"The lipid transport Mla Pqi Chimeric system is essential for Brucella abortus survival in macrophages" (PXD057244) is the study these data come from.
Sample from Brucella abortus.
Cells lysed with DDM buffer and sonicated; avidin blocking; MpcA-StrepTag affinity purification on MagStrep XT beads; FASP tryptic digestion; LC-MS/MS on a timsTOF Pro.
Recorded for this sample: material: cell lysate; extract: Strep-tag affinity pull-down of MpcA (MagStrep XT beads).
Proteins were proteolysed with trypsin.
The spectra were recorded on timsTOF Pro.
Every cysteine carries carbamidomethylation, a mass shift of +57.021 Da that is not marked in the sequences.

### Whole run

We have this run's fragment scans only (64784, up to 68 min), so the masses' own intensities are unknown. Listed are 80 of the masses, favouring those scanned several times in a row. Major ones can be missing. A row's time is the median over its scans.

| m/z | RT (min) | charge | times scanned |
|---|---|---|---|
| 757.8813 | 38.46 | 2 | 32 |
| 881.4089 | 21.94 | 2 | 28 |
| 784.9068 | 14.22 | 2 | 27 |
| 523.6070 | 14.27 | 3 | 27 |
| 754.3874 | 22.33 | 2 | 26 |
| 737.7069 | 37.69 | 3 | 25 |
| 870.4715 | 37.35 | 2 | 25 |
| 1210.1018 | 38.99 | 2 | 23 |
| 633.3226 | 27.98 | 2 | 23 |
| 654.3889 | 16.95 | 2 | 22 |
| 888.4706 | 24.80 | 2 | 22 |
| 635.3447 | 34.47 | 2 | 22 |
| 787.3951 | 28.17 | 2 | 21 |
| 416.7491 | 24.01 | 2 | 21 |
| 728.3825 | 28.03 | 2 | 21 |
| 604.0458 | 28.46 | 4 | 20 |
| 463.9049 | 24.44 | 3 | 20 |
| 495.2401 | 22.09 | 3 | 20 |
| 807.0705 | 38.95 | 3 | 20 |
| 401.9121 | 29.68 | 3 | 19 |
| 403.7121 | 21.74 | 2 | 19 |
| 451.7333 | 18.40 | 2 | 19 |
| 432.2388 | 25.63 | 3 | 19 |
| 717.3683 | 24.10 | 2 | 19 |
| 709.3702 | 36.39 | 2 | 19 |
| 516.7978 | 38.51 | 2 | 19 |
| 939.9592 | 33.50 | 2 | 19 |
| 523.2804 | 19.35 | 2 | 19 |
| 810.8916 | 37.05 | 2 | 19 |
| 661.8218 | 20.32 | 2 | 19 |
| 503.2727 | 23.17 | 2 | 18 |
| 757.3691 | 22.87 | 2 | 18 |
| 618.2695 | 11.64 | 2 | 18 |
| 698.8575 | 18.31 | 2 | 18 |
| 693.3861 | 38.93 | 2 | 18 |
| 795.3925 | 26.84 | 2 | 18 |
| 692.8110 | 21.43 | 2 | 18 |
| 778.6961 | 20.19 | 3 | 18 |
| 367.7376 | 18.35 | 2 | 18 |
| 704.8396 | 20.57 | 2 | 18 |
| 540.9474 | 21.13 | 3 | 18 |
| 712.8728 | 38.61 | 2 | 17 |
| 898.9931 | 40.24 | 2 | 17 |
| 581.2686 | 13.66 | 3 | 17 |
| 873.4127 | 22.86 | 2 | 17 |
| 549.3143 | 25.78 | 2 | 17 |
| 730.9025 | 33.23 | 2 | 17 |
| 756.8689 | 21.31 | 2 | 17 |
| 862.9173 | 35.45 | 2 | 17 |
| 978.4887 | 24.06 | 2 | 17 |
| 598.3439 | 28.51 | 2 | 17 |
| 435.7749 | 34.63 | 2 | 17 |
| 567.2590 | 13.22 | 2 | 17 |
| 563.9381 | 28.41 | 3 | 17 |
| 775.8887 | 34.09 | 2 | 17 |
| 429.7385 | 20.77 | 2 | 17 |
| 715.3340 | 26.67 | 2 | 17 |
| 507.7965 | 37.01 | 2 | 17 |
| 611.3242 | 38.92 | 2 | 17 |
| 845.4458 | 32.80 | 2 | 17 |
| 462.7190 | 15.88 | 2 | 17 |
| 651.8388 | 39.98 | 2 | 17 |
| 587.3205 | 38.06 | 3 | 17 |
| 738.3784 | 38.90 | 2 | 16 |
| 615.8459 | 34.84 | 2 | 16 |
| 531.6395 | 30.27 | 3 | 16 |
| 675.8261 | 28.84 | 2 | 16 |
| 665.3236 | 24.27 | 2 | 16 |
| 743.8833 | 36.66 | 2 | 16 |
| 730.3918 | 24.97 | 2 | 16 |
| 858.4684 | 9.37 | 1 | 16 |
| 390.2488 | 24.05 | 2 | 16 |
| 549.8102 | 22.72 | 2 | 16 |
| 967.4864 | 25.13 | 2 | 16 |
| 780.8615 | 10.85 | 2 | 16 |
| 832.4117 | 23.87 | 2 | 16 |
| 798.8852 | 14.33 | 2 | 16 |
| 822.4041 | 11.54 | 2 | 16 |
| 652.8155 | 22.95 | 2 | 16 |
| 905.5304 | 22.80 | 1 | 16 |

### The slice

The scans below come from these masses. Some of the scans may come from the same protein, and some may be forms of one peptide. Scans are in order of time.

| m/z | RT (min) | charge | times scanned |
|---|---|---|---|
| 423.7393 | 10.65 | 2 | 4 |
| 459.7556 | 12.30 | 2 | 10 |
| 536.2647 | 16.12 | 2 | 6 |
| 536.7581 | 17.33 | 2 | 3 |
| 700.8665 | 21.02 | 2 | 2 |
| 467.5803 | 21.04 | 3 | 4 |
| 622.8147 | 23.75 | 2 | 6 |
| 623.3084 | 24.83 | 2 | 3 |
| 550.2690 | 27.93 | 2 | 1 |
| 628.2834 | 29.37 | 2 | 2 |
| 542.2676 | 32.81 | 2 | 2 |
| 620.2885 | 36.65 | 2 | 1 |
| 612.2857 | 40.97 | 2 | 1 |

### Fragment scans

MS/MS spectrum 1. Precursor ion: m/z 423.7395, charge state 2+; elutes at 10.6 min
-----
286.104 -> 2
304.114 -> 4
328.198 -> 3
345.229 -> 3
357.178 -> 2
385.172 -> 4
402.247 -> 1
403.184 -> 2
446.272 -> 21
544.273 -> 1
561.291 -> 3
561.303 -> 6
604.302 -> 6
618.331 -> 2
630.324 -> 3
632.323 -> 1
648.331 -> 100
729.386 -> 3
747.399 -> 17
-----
Peptide call: VVSDTVAR
Match confidence: 99%
Protein: Small ribosomal subunit protein uS2 (rpsB, Q57CX7)
Assigned peaks: internal SDT-H2O = 286.104, internal SDT = 304.114, y3-NH3 = 328.198, internal VSDT = 403.184, y4 = 446.272, y5-NH3 = 544.273, y5 = 561.303, y6-H2O = 630.324, y6 = 648.331, y7-H2O = 729.386, y7 = 747.399

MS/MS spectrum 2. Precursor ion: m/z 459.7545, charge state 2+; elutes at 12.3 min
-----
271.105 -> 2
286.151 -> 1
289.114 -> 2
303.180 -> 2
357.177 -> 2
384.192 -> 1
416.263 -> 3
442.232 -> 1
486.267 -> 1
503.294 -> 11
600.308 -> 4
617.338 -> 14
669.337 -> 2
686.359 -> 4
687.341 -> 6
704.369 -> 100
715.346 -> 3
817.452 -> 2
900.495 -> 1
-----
Peptide call: TISNSIQR
Match confidence: 99%
Protein: Small ribosomal subunit protein uS2 (rpsB, Q57CX7)
Assigned peaks: internal SNS-H2O = 271.105, y2-NH3 = 286.151, internal SNS = 289.114, y2 = 303.180, y3 = 416.263, y4-NH3 = 486.267, y4 = 503.294, y5-NH3 = 600.308, y5 = 617.338, y6-H2O = 686.359, y6-NH3 = 687.341, y6 = 704.369, y7 = 817.452

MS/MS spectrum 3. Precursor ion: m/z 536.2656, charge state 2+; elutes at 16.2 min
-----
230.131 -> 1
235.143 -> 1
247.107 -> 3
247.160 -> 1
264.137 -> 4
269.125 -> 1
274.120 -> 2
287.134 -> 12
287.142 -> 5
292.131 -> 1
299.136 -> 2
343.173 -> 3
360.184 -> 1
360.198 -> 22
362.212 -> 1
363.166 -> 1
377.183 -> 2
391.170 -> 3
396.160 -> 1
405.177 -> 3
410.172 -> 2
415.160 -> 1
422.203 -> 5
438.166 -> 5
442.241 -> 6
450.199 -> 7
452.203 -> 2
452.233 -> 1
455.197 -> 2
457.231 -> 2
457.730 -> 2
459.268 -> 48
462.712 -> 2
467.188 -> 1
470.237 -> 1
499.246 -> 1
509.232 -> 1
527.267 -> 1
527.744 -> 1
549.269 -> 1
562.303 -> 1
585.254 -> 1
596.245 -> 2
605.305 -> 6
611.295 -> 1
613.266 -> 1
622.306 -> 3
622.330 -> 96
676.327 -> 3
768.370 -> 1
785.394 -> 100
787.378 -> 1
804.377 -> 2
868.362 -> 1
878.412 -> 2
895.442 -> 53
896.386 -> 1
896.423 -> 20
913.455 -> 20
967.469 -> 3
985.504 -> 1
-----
Peptide call: SAQYYVNAR
Match confidence: 99%
Protein: Small ribosomal subunit protein uS2 (rpsB, Q57CX7)
Assigned peaks: internal QY-CO = 264.137, b3-H2O = 269.125, b3 = 287.134, internal QY = 292.131, y3-NH3 = 343.173, y3 = 360.198, internal AQY = 363.166, internal YVN = 377.183, a4 = 422.203, y4-NH3 = 442.241, b4 = 450.199, y7 2+ = 457.231, y7 2+ 13C = 457.730, y4 = 459.268, y5-NH3 = 605.305, b5 = 613.266, y5 = 622.330, y6-NH3 = 768.370, y6 = 785.394, y7-NH3 = 896.423, y7 = 913.455, y8-NH3 = 967.469

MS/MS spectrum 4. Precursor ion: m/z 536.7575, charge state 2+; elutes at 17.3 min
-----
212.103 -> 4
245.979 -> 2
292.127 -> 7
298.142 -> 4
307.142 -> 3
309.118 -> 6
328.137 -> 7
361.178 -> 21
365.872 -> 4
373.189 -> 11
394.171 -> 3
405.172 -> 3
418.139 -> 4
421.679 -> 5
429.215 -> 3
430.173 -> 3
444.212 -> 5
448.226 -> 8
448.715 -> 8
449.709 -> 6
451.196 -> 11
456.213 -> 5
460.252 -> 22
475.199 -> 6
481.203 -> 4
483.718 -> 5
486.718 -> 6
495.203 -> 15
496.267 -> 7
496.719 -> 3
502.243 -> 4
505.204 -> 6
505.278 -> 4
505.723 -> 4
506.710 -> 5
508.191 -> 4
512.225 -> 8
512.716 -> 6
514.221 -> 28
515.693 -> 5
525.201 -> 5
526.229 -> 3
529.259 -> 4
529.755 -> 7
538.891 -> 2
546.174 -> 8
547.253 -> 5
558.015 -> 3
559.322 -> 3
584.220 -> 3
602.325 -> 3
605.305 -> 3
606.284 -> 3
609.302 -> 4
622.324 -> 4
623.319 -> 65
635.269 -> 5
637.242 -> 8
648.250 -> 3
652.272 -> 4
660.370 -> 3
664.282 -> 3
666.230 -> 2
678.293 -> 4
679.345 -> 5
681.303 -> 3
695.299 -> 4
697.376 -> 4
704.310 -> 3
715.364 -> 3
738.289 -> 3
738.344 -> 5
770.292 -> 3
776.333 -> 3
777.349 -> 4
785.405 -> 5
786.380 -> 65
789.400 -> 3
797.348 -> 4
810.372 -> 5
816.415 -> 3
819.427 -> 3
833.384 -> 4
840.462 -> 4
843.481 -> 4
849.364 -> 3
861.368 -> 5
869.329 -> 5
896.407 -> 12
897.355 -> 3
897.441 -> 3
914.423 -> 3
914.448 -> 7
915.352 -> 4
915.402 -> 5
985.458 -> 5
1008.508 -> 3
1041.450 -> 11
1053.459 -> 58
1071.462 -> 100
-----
Compared with scan 3, this peptide measures about 0.98 Da heavier. Moved by the same mass: that scan's y3 to 361.178, y4 to 460.252, y5 to 623.319, y6 to 786.380, y7 to 914.448.
Peptide call: SAQYYVN[Deamidated]AR
Match confidence: 95%
Protein: Small ribosomal subunit protein uS2 (rpsB, Q57CX7)
Assigned peaks: y3 = 361.178, y4 = 460.252, internal AQYY = 526.229, y5-NH3 = 606.284, y5 = 623.319, b6-NH3 = 695.299, y6 = 786.380, y7 = 914.448, y8 = 985.458

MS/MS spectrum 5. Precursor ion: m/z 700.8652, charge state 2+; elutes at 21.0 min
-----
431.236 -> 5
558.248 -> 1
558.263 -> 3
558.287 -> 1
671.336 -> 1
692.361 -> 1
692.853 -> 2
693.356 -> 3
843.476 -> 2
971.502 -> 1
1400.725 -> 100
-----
Peptide call: RQASDIIADAANR
Match confidence: 90%
Protein: Small ribosomal subunit protein uS2 (rpsB, Q57CX7)
Assigned peaks: y4 = 431.236, b5 = 558.263, b6 = 671.336, p-NH3 2+ = 692.361, y8 = 843.476, p = 1400.725

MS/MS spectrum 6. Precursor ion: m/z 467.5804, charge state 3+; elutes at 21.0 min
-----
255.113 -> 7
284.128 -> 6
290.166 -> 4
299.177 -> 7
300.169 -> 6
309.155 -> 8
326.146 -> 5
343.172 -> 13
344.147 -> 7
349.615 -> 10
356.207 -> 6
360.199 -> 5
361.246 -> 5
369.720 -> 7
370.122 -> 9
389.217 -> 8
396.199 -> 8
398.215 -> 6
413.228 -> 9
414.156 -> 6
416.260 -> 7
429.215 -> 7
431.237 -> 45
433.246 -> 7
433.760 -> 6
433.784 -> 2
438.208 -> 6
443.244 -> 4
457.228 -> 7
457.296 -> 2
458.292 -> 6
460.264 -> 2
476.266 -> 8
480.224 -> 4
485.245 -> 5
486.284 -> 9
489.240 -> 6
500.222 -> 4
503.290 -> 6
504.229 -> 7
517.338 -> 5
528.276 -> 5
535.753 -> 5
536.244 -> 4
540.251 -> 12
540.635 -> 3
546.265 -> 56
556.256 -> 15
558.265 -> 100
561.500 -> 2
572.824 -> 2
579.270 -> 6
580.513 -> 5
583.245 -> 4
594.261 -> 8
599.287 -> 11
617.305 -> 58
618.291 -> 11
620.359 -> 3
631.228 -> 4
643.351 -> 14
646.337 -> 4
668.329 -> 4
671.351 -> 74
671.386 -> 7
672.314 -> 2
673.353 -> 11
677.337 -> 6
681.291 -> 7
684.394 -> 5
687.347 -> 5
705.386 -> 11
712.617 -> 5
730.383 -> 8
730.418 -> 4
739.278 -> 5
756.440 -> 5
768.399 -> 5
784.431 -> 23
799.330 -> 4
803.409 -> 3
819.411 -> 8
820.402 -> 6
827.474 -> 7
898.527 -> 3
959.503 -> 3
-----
The same neutral mass as scan 5, in a different charge state and at about the same time. The peaks in common include that scan's b5, b6 and y4.
Peptide call: RQASDIIADAANR
Match confidence: 99%
Protein: Small ribosomal subunit protein uS2 (rpsB, Q57CX7)
Assigned peaks: y6 2+ = 309.155, y3-NH3 = 343.172, b3 = 356.207, y3 = 360.199, y8-H2O 2+ = 413.228, y4 = 431.237, b4 = 443.244, b5-H2O = 540.251, y5 = 546.265, b5 = 558.265, y6-H2O = 599.287, y6 = 617.305, a6 = 643.351, b6 = 671.351, y7 = 730.383, a7 = 756.440, b7 = 784.431

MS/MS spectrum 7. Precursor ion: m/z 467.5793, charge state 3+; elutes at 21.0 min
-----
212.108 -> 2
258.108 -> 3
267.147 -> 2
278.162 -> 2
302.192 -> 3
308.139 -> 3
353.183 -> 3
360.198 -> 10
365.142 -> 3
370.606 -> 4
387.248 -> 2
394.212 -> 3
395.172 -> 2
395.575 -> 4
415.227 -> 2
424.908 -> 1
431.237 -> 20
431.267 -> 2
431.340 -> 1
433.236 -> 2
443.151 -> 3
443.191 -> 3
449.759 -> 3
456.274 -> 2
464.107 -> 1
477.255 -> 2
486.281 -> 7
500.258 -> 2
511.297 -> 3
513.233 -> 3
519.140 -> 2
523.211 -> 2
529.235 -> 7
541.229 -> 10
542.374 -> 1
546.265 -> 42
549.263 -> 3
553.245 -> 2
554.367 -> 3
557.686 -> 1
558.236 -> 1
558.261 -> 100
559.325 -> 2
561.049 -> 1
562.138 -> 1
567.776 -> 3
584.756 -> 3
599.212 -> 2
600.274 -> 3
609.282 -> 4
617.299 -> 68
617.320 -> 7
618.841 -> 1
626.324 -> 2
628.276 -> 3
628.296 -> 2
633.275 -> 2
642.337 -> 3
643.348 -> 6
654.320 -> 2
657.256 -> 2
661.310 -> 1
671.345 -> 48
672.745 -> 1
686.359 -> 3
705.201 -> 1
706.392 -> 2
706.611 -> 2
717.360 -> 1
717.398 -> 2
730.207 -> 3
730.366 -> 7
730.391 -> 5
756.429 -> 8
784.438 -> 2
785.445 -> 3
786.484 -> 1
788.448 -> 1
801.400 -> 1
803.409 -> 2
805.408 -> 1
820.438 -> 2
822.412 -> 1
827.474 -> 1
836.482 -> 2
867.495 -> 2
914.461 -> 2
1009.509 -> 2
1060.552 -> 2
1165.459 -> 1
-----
Same neutral mass as scan 5, at another charge and at about the same time. Recurring here: scan 5's b5, b6 and y4.
Peptide call: RQASDIIADAANR
Match confidence: 99%
Protein: Small ribosomal subunit protein uS2 (rpsB, Q57CX7)
Assigned peaks: internal ADA = 258.108, y3 = 360.198, y4 = 431.237, y5-NH3 = 529.235, b5-NH3 = 541.229, y5 = 546.265, b5 = 558.261, y6-NH3 = 600.274, y6 = 617.299, a6 = 643.348, b6-NH3 = 654.320, b6 = 671.345, y7 = 730.391, b7 = 784.438

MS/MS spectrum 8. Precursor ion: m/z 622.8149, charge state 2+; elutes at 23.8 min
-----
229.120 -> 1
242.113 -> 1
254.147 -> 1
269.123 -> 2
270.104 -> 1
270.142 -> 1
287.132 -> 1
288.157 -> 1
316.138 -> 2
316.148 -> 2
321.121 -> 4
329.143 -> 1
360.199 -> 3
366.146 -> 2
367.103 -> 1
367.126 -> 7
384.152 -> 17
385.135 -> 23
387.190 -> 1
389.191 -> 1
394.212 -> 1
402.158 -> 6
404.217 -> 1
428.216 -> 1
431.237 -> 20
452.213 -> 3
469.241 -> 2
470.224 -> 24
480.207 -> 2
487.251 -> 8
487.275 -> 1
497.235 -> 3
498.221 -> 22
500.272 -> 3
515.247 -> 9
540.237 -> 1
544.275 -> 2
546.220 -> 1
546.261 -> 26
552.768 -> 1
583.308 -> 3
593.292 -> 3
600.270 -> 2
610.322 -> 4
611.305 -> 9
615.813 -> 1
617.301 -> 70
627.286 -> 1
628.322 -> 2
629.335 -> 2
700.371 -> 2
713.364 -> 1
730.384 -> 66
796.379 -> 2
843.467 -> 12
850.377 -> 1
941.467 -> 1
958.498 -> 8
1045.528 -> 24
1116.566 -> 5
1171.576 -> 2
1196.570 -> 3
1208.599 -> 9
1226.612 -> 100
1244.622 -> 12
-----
Relative to scan 5, this peptide measures about 156.10 Da lighter. Shared peaks include scan 5's y4 and y8. Moved by the same mass: that scan's b5 to 402.158 (b4 here), b6 to 515.247 (b5 here).
Peptide call: QASDIIADAANR
Match confidence: 99%
Protein: Small ribosomal subunit protein uS2 (rpsB, Q57CX7)
Assigned peaks: internal DI = 229.120, b3-H2O = 269.123, b3 = 287.132, internal SDI = 316.148, y3 = 360.199, b4-H2O = 384.152, b4-NH3 = 385.135, internal ASDI = 387.190, b4 = 402.158, y4 = 431.237, a5 = 487.251, b5-H2O = 497.235, b5-NH3 = 498.221, b5 = 515.247, y5 = 546.261, y6-NH3 = 600.270, b6-H2O = 610.322, b6-NH3 = 611.305, y6 = 617.301, b6 = 628.322, y7-NH3 = 713.364, y7 = 730.384, b8-H2O = 796.379, y8 = 843.467, y9-NH3 = 941.467, y9 = 958.498, y10 = 1045.528, y11 = 1116.566, p = 1244.622

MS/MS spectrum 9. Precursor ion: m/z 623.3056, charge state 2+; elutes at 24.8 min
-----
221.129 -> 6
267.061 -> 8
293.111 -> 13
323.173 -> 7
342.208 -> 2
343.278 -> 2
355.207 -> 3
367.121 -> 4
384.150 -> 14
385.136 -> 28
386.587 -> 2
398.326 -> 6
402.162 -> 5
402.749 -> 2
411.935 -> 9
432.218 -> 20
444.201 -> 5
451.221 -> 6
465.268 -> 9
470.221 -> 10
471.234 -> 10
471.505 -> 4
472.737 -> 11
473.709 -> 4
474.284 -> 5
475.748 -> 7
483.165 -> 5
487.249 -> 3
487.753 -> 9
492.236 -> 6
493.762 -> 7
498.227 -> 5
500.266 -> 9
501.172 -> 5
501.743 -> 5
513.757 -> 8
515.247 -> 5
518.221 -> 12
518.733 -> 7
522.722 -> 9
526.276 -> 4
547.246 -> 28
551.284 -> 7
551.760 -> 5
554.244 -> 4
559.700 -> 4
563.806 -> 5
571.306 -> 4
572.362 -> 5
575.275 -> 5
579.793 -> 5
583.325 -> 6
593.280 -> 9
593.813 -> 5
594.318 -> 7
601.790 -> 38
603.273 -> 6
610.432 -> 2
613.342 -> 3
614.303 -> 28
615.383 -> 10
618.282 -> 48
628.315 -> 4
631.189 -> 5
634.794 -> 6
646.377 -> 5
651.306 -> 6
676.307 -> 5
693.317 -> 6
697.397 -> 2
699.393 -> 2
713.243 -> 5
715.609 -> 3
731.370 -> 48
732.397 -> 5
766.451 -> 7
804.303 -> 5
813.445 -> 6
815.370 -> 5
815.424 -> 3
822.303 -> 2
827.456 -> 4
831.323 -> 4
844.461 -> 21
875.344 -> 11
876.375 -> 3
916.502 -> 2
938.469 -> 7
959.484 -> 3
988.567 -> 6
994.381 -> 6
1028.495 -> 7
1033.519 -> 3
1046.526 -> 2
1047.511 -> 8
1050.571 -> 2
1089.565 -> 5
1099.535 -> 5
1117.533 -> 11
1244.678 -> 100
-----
Against scan 8, the neutral mass is about 0.98 Da heavier. Shared peaks include that scan's b4 and b5. Shifted by that mass: that scan's y4 to 432.218, y5 to 547.246, y6 to 618.282, y7 to 731.370, y8 to 844.461.
Peptide call: QASDIIADAAN[Deamidated]R
Match confidence: 95%
Protein: Small ribosomal subunit protein uS2 (rpsB, Q57CX7)
Assigned peaks: b4-H2O = 384.150, b4-NH3 = 385.136, b4 = 402.162, y4 = 432.218, y9-H2O 2+ = 471.234, a5 = 487.249, b5-NH3 = 498.227, b5 = 515.247, y5 = 547.246, p-H2O 2+ = 614.303, y6 = 618.282, y7 = 731.370, y8 = 844.461, b10-H2O = 938.469, y9 = 959.484, y10-H2O = 1028.495, y10 = 1046.526, y11-H2O = 1099.535, y11 = 1117.533

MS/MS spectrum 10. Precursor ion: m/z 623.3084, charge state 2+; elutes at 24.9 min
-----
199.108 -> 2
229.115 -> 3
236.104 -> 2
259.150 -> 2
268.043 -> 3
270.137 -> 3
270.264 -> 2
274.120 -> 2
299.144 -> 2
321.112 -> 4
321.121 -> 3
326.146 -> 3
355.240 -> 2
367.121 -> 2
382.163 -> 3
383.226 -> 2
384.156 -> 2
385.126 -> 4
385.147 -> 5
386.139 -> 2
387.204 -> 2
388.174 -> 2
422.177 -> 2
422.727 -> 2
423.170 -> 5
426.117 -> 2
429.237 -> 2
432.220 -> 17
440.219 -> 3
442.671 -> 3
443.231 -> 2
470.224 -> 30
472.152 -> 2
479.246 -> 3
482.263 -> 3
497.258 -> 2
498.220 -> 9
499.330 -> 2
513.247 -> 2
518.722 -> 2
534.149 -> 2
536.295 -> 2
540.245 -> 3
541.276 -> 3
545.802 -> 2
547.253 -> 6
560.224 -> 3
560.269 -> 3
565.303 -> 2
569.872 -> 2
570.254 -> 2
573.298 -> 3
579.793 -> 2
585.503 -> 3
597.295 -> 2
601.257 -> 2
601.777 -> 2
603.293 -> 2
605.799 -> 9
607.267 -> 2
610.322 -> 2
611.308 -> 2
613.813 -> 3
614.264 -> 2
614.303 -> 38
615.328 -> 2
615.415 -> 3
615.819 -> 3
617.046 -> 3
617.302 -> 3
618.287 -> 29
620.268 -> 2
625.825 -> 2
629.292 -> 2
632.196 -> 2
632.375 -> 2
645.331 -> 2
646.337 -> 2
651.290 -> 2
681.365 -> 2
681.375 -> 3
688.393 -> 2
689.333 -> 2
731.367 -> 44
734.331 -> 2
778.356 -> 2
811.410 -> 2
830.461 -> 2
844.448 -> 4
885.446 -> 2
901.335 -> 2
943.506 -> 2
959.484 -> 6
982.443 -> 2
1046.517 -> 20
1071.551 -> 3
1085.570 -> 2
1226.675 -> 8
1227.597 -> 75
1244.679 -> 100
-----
The same precursor as scan 9 and at about the same time. Recurring here: that scan's y4, y5, y6, y7, y8, y9 and y10.
Peptide call: QASDIIADAAN[Deamidated]R
Match confidence: 95%
Protein: Small ribosomal subunit protein uS2 (rpsB, Q57CX7)
Assigned peaks: b4-H2O = 384.156, y8 2+ = 422.727, internal SDII = 429.237, y4 = 432.220, b5-NH3 = 498.220, y5 = 547.253, y6-NH3 = 601.257, b6-H2O = 610.322, b6-NH3 = 611.308, p-H2O 2+ = 614.303, y6 = 618.287, b7-H2O = 681.365, y7 = 731.367, y8 = 844.448, b9 = 885.446, y9 = 959.484, y10 = 1046.517

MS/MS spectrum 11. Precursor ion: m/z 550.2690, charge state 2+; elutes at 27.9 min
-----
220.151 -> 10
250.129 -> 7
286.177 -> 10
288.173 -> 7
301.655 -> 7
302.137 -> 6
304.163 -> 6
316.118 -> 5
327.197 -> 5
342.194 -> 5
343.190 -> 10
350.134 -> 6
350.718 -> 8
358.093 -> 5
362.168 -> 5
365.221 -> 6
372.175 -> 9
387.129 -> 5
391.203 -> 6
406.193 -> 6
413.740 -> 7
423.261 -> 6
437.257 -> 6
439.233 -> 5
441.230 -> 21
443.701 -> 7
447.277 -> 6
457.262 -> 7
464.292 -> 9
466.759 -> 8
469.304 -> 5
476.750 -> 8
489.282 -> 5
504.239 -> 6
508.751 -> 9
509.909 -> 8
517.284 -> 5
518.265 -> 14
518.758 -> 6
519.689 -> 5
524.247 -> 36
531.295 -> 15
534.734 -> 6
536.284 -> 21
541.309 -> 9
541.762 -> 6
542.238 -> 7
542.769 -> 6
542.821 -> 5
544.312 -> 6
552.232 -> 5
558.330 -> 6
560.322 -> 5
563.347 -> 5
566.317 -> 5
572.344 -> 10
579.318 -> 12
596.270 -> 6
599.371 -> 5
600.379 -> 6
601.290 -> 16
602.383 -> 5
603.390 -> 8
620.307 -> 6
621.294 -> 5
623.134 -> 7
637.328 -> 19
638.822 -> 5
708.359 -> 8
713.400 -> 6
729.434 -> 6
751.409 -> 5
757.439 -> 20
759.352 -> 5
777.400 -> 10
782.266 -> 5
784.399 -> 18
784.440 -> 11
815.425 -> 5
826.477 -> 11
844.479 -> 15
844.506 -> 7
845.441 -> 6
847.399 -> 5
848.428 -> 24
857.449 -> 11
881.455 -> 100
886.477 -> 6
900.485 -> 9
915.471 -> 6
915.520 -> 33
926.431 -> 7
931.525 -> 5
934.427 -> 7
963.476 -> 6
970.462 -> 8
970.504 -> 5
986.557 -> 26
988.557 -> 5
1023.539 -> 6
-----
Peptide call: M[Oxidation]APFIYGER
Match confidence: 99%
Protein: Small ribosomal subunit protein uS2 (rpsB, Q57CX7)
Assigned peaks: y2 = 304.163, internal YGE = 350.134, y7 2+ = 441.230, y8 2+ = 476.750, p-CH4SO 2+ = 518.265, y4 = 524.247, y5-NH3 = 620.307, y5 = 637.328, y6 = 784.399, y7 = 881.455

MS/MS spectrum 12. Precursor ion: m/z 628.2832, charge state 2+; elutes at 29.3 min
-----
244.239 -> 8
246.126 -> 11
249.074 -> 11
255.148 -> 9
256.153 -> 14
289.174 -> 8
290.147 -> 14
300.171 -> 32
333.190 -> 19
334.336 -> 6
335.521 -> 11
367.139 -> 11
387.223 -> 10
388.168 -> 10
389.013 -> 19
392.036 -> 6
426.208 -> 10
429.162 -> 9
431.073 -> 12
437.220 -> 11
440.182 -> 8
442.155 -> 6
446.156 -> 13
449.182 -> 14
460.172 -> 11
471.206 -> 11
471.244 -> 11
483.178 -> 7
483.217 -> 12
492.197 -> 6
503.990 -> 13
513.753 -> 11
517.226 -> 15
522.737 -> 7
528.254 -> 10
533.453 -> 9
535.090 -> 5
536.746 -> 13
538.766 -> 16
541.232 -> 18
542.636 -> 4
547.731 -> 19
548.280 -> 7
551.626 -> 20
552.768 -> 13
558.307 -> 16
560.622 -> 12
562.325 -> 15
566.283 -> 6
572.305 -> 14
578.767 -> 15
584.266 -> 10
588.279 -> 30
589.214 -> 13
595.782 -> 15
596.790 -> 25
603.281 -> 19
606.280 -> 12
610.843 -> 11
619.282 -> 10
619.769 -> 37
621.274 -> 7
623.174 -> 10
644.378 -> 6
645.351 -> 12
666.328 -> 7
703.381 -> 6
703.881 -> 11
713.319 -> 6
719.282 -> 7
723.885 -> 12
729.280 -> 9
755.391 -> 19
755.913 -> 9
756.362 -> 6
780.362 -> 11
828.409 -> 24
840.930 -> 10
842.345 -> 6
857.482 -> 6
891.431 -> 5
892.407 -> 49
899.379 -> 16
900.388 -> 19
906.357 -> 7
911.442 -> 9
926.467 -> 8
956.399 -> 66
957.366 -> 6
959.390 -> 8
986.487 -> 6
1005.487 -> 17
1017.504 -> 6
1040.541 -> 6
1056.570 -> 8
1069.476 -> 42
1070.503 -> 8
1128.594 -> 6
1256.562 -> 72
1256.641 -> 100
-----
Peptide call: WLGGM[Oxidation]M[Oxidation]TNWK
Match confidence: 99%
Protein: Small ribosomal subunit protein uS2 (rpsB, Q57CX7)
Assigned peaks: b2 = 300.171, y2 = 333.190, y4 = 548.280, p-H2O 2+ = 619.282, p-NH3 2+ = 619.769, y6 = 842.345, y7 = 899.379, y7 13C = 900.388, b8-NH3 = 906.357, y8 = 956.399, y9 = 1069.476

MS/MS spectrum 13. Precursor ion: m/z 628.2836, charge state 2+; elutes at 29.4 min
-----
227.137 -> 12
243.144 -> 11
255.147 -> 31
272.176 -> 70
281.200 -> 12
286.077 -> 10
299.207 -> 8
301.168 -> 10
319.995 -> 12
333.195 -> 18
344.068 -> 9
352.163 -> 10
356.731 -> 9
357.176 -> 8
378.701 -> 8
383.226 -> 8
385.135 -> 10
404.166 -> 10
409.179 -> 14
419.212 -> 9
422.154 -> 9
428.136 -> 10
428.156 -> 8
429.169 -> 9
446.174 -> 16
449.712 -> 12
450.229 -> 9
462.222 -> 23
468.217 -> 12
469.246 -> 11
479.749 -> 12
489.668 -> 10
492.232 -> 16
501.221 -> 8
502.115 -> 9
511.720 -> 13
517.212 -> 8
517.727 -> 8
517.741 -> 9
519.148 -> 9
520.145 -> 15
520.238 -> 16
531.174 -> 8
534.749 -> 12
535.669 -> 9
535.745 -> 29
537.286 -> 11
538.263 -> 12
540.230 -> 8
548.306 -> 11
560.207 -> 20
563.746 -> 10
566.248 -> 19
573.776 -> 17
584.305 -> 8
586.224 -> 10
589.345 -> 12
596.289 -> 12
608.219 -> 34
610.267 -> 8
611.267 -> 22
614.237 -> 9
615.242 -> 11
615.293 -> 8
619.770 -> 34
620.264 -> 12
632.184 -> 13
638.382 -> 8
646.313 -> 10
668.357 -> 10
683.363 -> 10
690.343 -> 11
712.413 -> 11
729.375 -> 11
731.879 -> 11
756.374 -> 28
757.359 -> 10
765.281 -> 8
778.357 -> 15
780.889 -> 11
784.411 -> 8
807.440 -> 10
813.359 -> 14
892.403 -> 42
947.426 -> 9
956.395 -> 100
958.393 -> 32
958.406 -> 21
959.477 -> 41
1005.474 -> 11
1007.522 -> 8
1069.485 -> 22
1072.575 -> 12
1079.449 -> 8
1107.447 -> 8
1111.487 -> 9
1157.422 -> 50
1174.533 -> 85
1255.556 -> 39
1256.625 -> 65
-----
The same precursor as scan 12 and at about the same time. Recurring here: scan 12's y2, y8 and y9.
Peptide call: WLGGM[Oxidation]M[Oxidation]TNWK
Match confidence: 90%
Protein: Small ribosomal subunit protein uS2 (rpsB, Q57CX7)
Assigned peaks: a2 = 272.176, y2 = 333.195, p-CH4SO 2+ = 596.289, p-NH3 2+ = 619.770, y6-CH4SO = 778.357, y8-CH4SO = 892.403, y8 = 956.395, y9 = 1069.485, p = 1255.556

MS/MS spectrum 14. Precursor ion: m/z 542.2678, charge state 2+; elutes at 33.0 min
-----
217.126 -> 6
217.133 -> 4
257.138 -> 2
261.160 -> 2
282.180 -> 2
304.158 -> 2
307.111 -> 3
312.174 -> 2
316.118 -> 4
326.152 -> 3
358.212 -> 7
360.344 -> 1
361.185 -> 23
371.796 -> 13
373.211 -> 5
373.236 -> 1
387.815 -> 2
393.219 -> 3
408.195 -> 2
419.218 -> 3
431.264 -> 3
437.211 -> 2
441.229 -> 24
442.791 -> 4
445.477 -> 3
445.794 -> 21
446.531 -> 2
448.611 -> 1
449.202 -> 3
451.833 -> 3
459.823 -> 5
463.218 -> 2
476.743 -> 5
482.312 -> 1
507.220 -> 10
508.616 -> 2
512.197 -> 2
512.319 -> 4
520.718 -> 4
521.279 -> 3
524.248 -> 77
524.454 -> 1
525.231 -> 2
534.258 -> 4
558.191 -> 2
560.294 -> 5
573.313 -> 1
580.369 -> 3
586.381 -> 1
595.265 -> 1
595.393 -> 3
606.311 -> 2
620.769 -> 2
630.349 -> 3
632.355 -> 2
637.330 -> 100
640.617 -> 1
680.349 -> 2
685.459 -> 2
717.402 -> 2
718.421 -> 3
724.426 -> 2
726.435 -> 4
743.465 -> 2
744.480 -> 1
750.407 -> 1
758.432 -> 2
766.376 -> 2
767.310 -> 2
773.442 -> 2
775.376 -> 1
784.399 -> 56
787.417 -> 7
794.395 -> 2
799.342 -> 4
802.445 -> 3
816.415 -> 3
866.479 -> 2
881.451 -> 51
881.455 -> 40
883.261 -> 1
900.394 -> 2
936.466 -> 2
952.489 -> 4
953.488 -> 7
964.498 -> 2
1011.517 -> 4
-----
Compared with scan 11, this peptide measures about 16.00 Da lighter. Shared peaks include that scan's y2, y4, y5, y6, y7, y7 2+ and y8 2+.
Peptide call: MAPFIYGER
Match confidence: 99%
Protein: Small ribosomal subunit protein uS2 (rpsB, Q57CX7)
Assigned peaks: internal FI = 261.160, y2 = 304.158, internal PFI = 358.212, y3 = 361.185, y7 2+ = 441.229, internal IYGE = 463.218, y8 2+ = 476.743, y4-NH3 = 507.220, internal PFIY = 521.279, y4 = 524.248, b5 = 560.294, y5 = 637.330, y6 = 784.399, y7 = 881.451, y8 = 952.489

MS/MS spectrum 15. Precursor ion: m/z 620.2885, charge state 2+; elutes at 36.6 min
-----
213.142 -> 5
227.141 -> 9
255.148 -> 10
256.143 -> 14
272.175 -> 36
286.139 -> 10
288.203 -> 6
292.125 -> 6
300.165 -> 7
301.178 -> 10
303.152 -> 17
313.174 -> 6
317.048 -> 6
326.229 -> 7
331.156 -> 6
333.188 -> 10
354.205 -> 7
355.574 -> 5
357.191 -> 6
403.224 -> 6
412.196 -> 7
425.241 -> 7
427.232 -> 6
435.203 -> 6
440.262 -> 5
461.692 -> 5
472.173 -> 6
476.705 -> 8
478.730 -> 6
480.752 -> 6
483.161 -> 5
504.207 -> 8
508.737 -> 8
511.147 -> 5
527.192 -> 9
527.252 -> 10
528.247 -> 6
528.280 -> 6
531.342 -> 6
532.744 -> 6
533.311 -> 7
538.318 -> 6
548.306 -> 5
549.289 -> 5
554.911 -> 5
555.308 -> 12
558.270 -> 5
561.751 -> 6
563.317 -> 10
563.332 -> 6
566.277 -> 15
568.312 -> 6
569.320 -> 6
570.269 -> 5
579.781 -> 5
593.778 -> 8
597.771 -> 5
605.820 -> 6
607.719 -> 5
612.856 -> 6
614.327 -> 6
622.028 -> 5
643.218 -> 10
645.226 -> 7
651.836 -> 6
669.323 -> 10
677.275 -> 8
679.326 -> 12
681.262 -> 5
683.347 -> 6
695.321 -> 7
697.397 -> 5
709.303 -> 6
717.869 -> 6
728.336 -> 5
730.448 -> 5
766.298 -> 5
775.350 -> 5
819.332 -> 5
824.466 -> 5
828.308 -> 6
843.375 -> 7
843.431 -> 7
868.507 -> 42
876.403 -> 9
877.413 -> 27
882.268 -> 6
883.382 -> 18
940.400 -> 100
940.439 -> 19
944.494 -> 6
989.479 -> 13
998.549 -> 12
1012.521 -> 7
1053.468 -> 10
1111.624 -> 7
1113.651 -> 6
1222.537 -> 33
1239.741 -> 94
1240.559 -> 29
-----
Peptide call: WLGGM[Oxidation]MTNWK
Match confidence: 50%
Other possibilities: WLGGMM[Oxidation]TNWK 45%
Protein: Small ribosomal subunit protein uS2 (rpsB, Q57CX7)
Assigned peaks for the first candidate: a2 = 272.175, b2 = 300.165, y5-H2O 2+ = 331.156, y2 = 333.188, b3 = 357.191, y8-H2O 2+ = 461.692, y9 2+ = 527.252, y5 = 679.326, b8-CH4SO = 843.375, y8-CH4SO = 876.403, y7 = 883.382, y8 = 940.400, y9-CH4SO = 989.479, y9 = 1053.468

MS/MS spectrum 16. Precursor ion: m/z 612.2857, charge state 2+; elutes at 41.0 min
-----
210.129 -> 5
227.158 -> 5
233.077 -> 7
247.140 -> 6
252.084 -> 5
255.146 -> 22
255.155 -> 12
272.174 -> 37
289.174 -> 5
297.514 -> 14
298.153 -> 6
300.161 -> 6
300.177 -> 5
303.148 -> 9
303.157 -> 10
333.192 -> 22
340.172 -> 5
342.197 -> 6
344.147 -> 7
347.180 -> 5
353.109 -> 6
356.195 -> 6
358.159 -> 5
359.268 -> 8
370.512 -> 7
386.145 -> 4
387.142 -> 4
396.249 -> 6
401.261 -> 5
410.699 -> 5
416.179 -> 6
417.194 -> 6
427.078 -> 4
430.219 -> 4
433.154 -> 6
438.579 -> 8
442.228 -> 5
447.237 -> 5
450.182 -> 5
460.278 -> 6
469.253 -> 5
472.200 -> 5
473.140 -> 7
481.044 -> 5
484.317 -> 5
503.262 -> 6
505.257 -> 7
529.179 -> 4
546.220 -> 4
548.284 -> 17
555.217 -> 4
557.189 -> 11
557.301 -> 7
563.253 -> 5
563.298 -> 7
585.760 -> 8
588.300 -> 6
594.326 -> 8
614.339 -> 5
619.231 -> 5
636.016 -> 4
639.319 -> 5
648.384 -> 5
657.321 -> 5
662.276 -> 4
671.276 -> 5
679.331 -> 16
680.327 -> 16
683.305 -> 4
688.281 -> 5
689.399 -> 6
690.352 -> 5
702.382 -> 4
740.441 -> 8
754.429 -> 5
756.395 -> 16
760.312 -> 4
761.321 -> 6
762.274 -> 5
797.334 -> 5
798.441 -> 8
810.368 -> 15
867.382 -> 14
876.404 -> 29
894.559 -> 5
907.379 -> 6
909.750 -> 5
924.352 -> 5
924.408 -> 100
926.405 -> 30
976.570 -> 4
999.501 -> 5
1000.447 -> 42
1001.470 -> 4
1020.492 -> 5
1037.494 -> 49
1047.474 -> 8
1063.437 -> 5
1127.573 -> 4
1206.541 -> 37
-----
Against scan 12, this peptide measures about 31.99 Da lighter. Shared peaks include scan 12's y2 and y4. Moved by the same mass: scan 12's y6 to 810.368, y7 to 867.382, y8 to 924.408, y9 to 1037.494.
Peptide call: WLGGMMTNWK
Match confidence: 99%
Protein: Small ribosomal subunit protein uS2 (rpsB, Q57CX7)
Assigned peaks: a2 = 272.174, y2 = 333.192, y3 = 447.237, y4 = 548.284, y5 = 679.331, y6 = 810.368, y7 = 867.382, y8-NH3 = 907.379, y8 = 924.408, y9 = 1037.494

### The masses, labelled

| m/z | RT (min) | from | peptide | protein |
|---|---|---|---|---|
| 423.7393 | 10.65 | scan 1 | VVSDTVAR | rpsB |
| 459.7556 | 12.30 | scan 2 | TISNSIQR | rpsB |
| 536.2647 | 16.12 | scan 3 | SAQYYVNAR | rpsB |
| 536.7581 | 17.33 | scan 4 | SAQYYVN[Deamidated]AR | rpsB |
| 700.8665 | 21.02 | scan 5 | RQASDIIADAANR | rpsB |
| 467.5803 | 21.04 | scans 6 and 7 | RQASDIIADAANR | rpsB |
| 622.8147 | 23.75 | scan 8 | QASDIIADAANR | rpsB |
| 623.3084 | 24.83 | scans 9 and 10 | QASDIIADAAN[Deamidated]R | rpsB |
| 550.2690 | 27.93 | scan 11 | M[Oxidation]APFIYGER | rpsB |
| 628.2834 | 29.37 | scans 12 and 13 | WLGGM[Oxidation]M[Oxidation]TNWK | rpsB |
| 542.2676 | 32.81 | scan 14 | MAPFIYGER | rpsB |
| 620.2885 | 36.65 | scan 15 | WLGGM[Oxidation]MTNWK (site uncertain) | rpsB |
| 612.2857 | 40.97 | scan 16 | WLGGMMTNWK | rpsB |

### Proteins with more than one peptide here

- Scans 1, 2, 3, 4, 5, 6, 7, 8, 9, 10, 11, 12, 13, 14, 15 and 16: 7 peptides of Small ribosomal subunit protein uS2 (rpsB, Q57CX7). These scans cover residues 29-37, 58-65 and 76-115 of its 256 residues.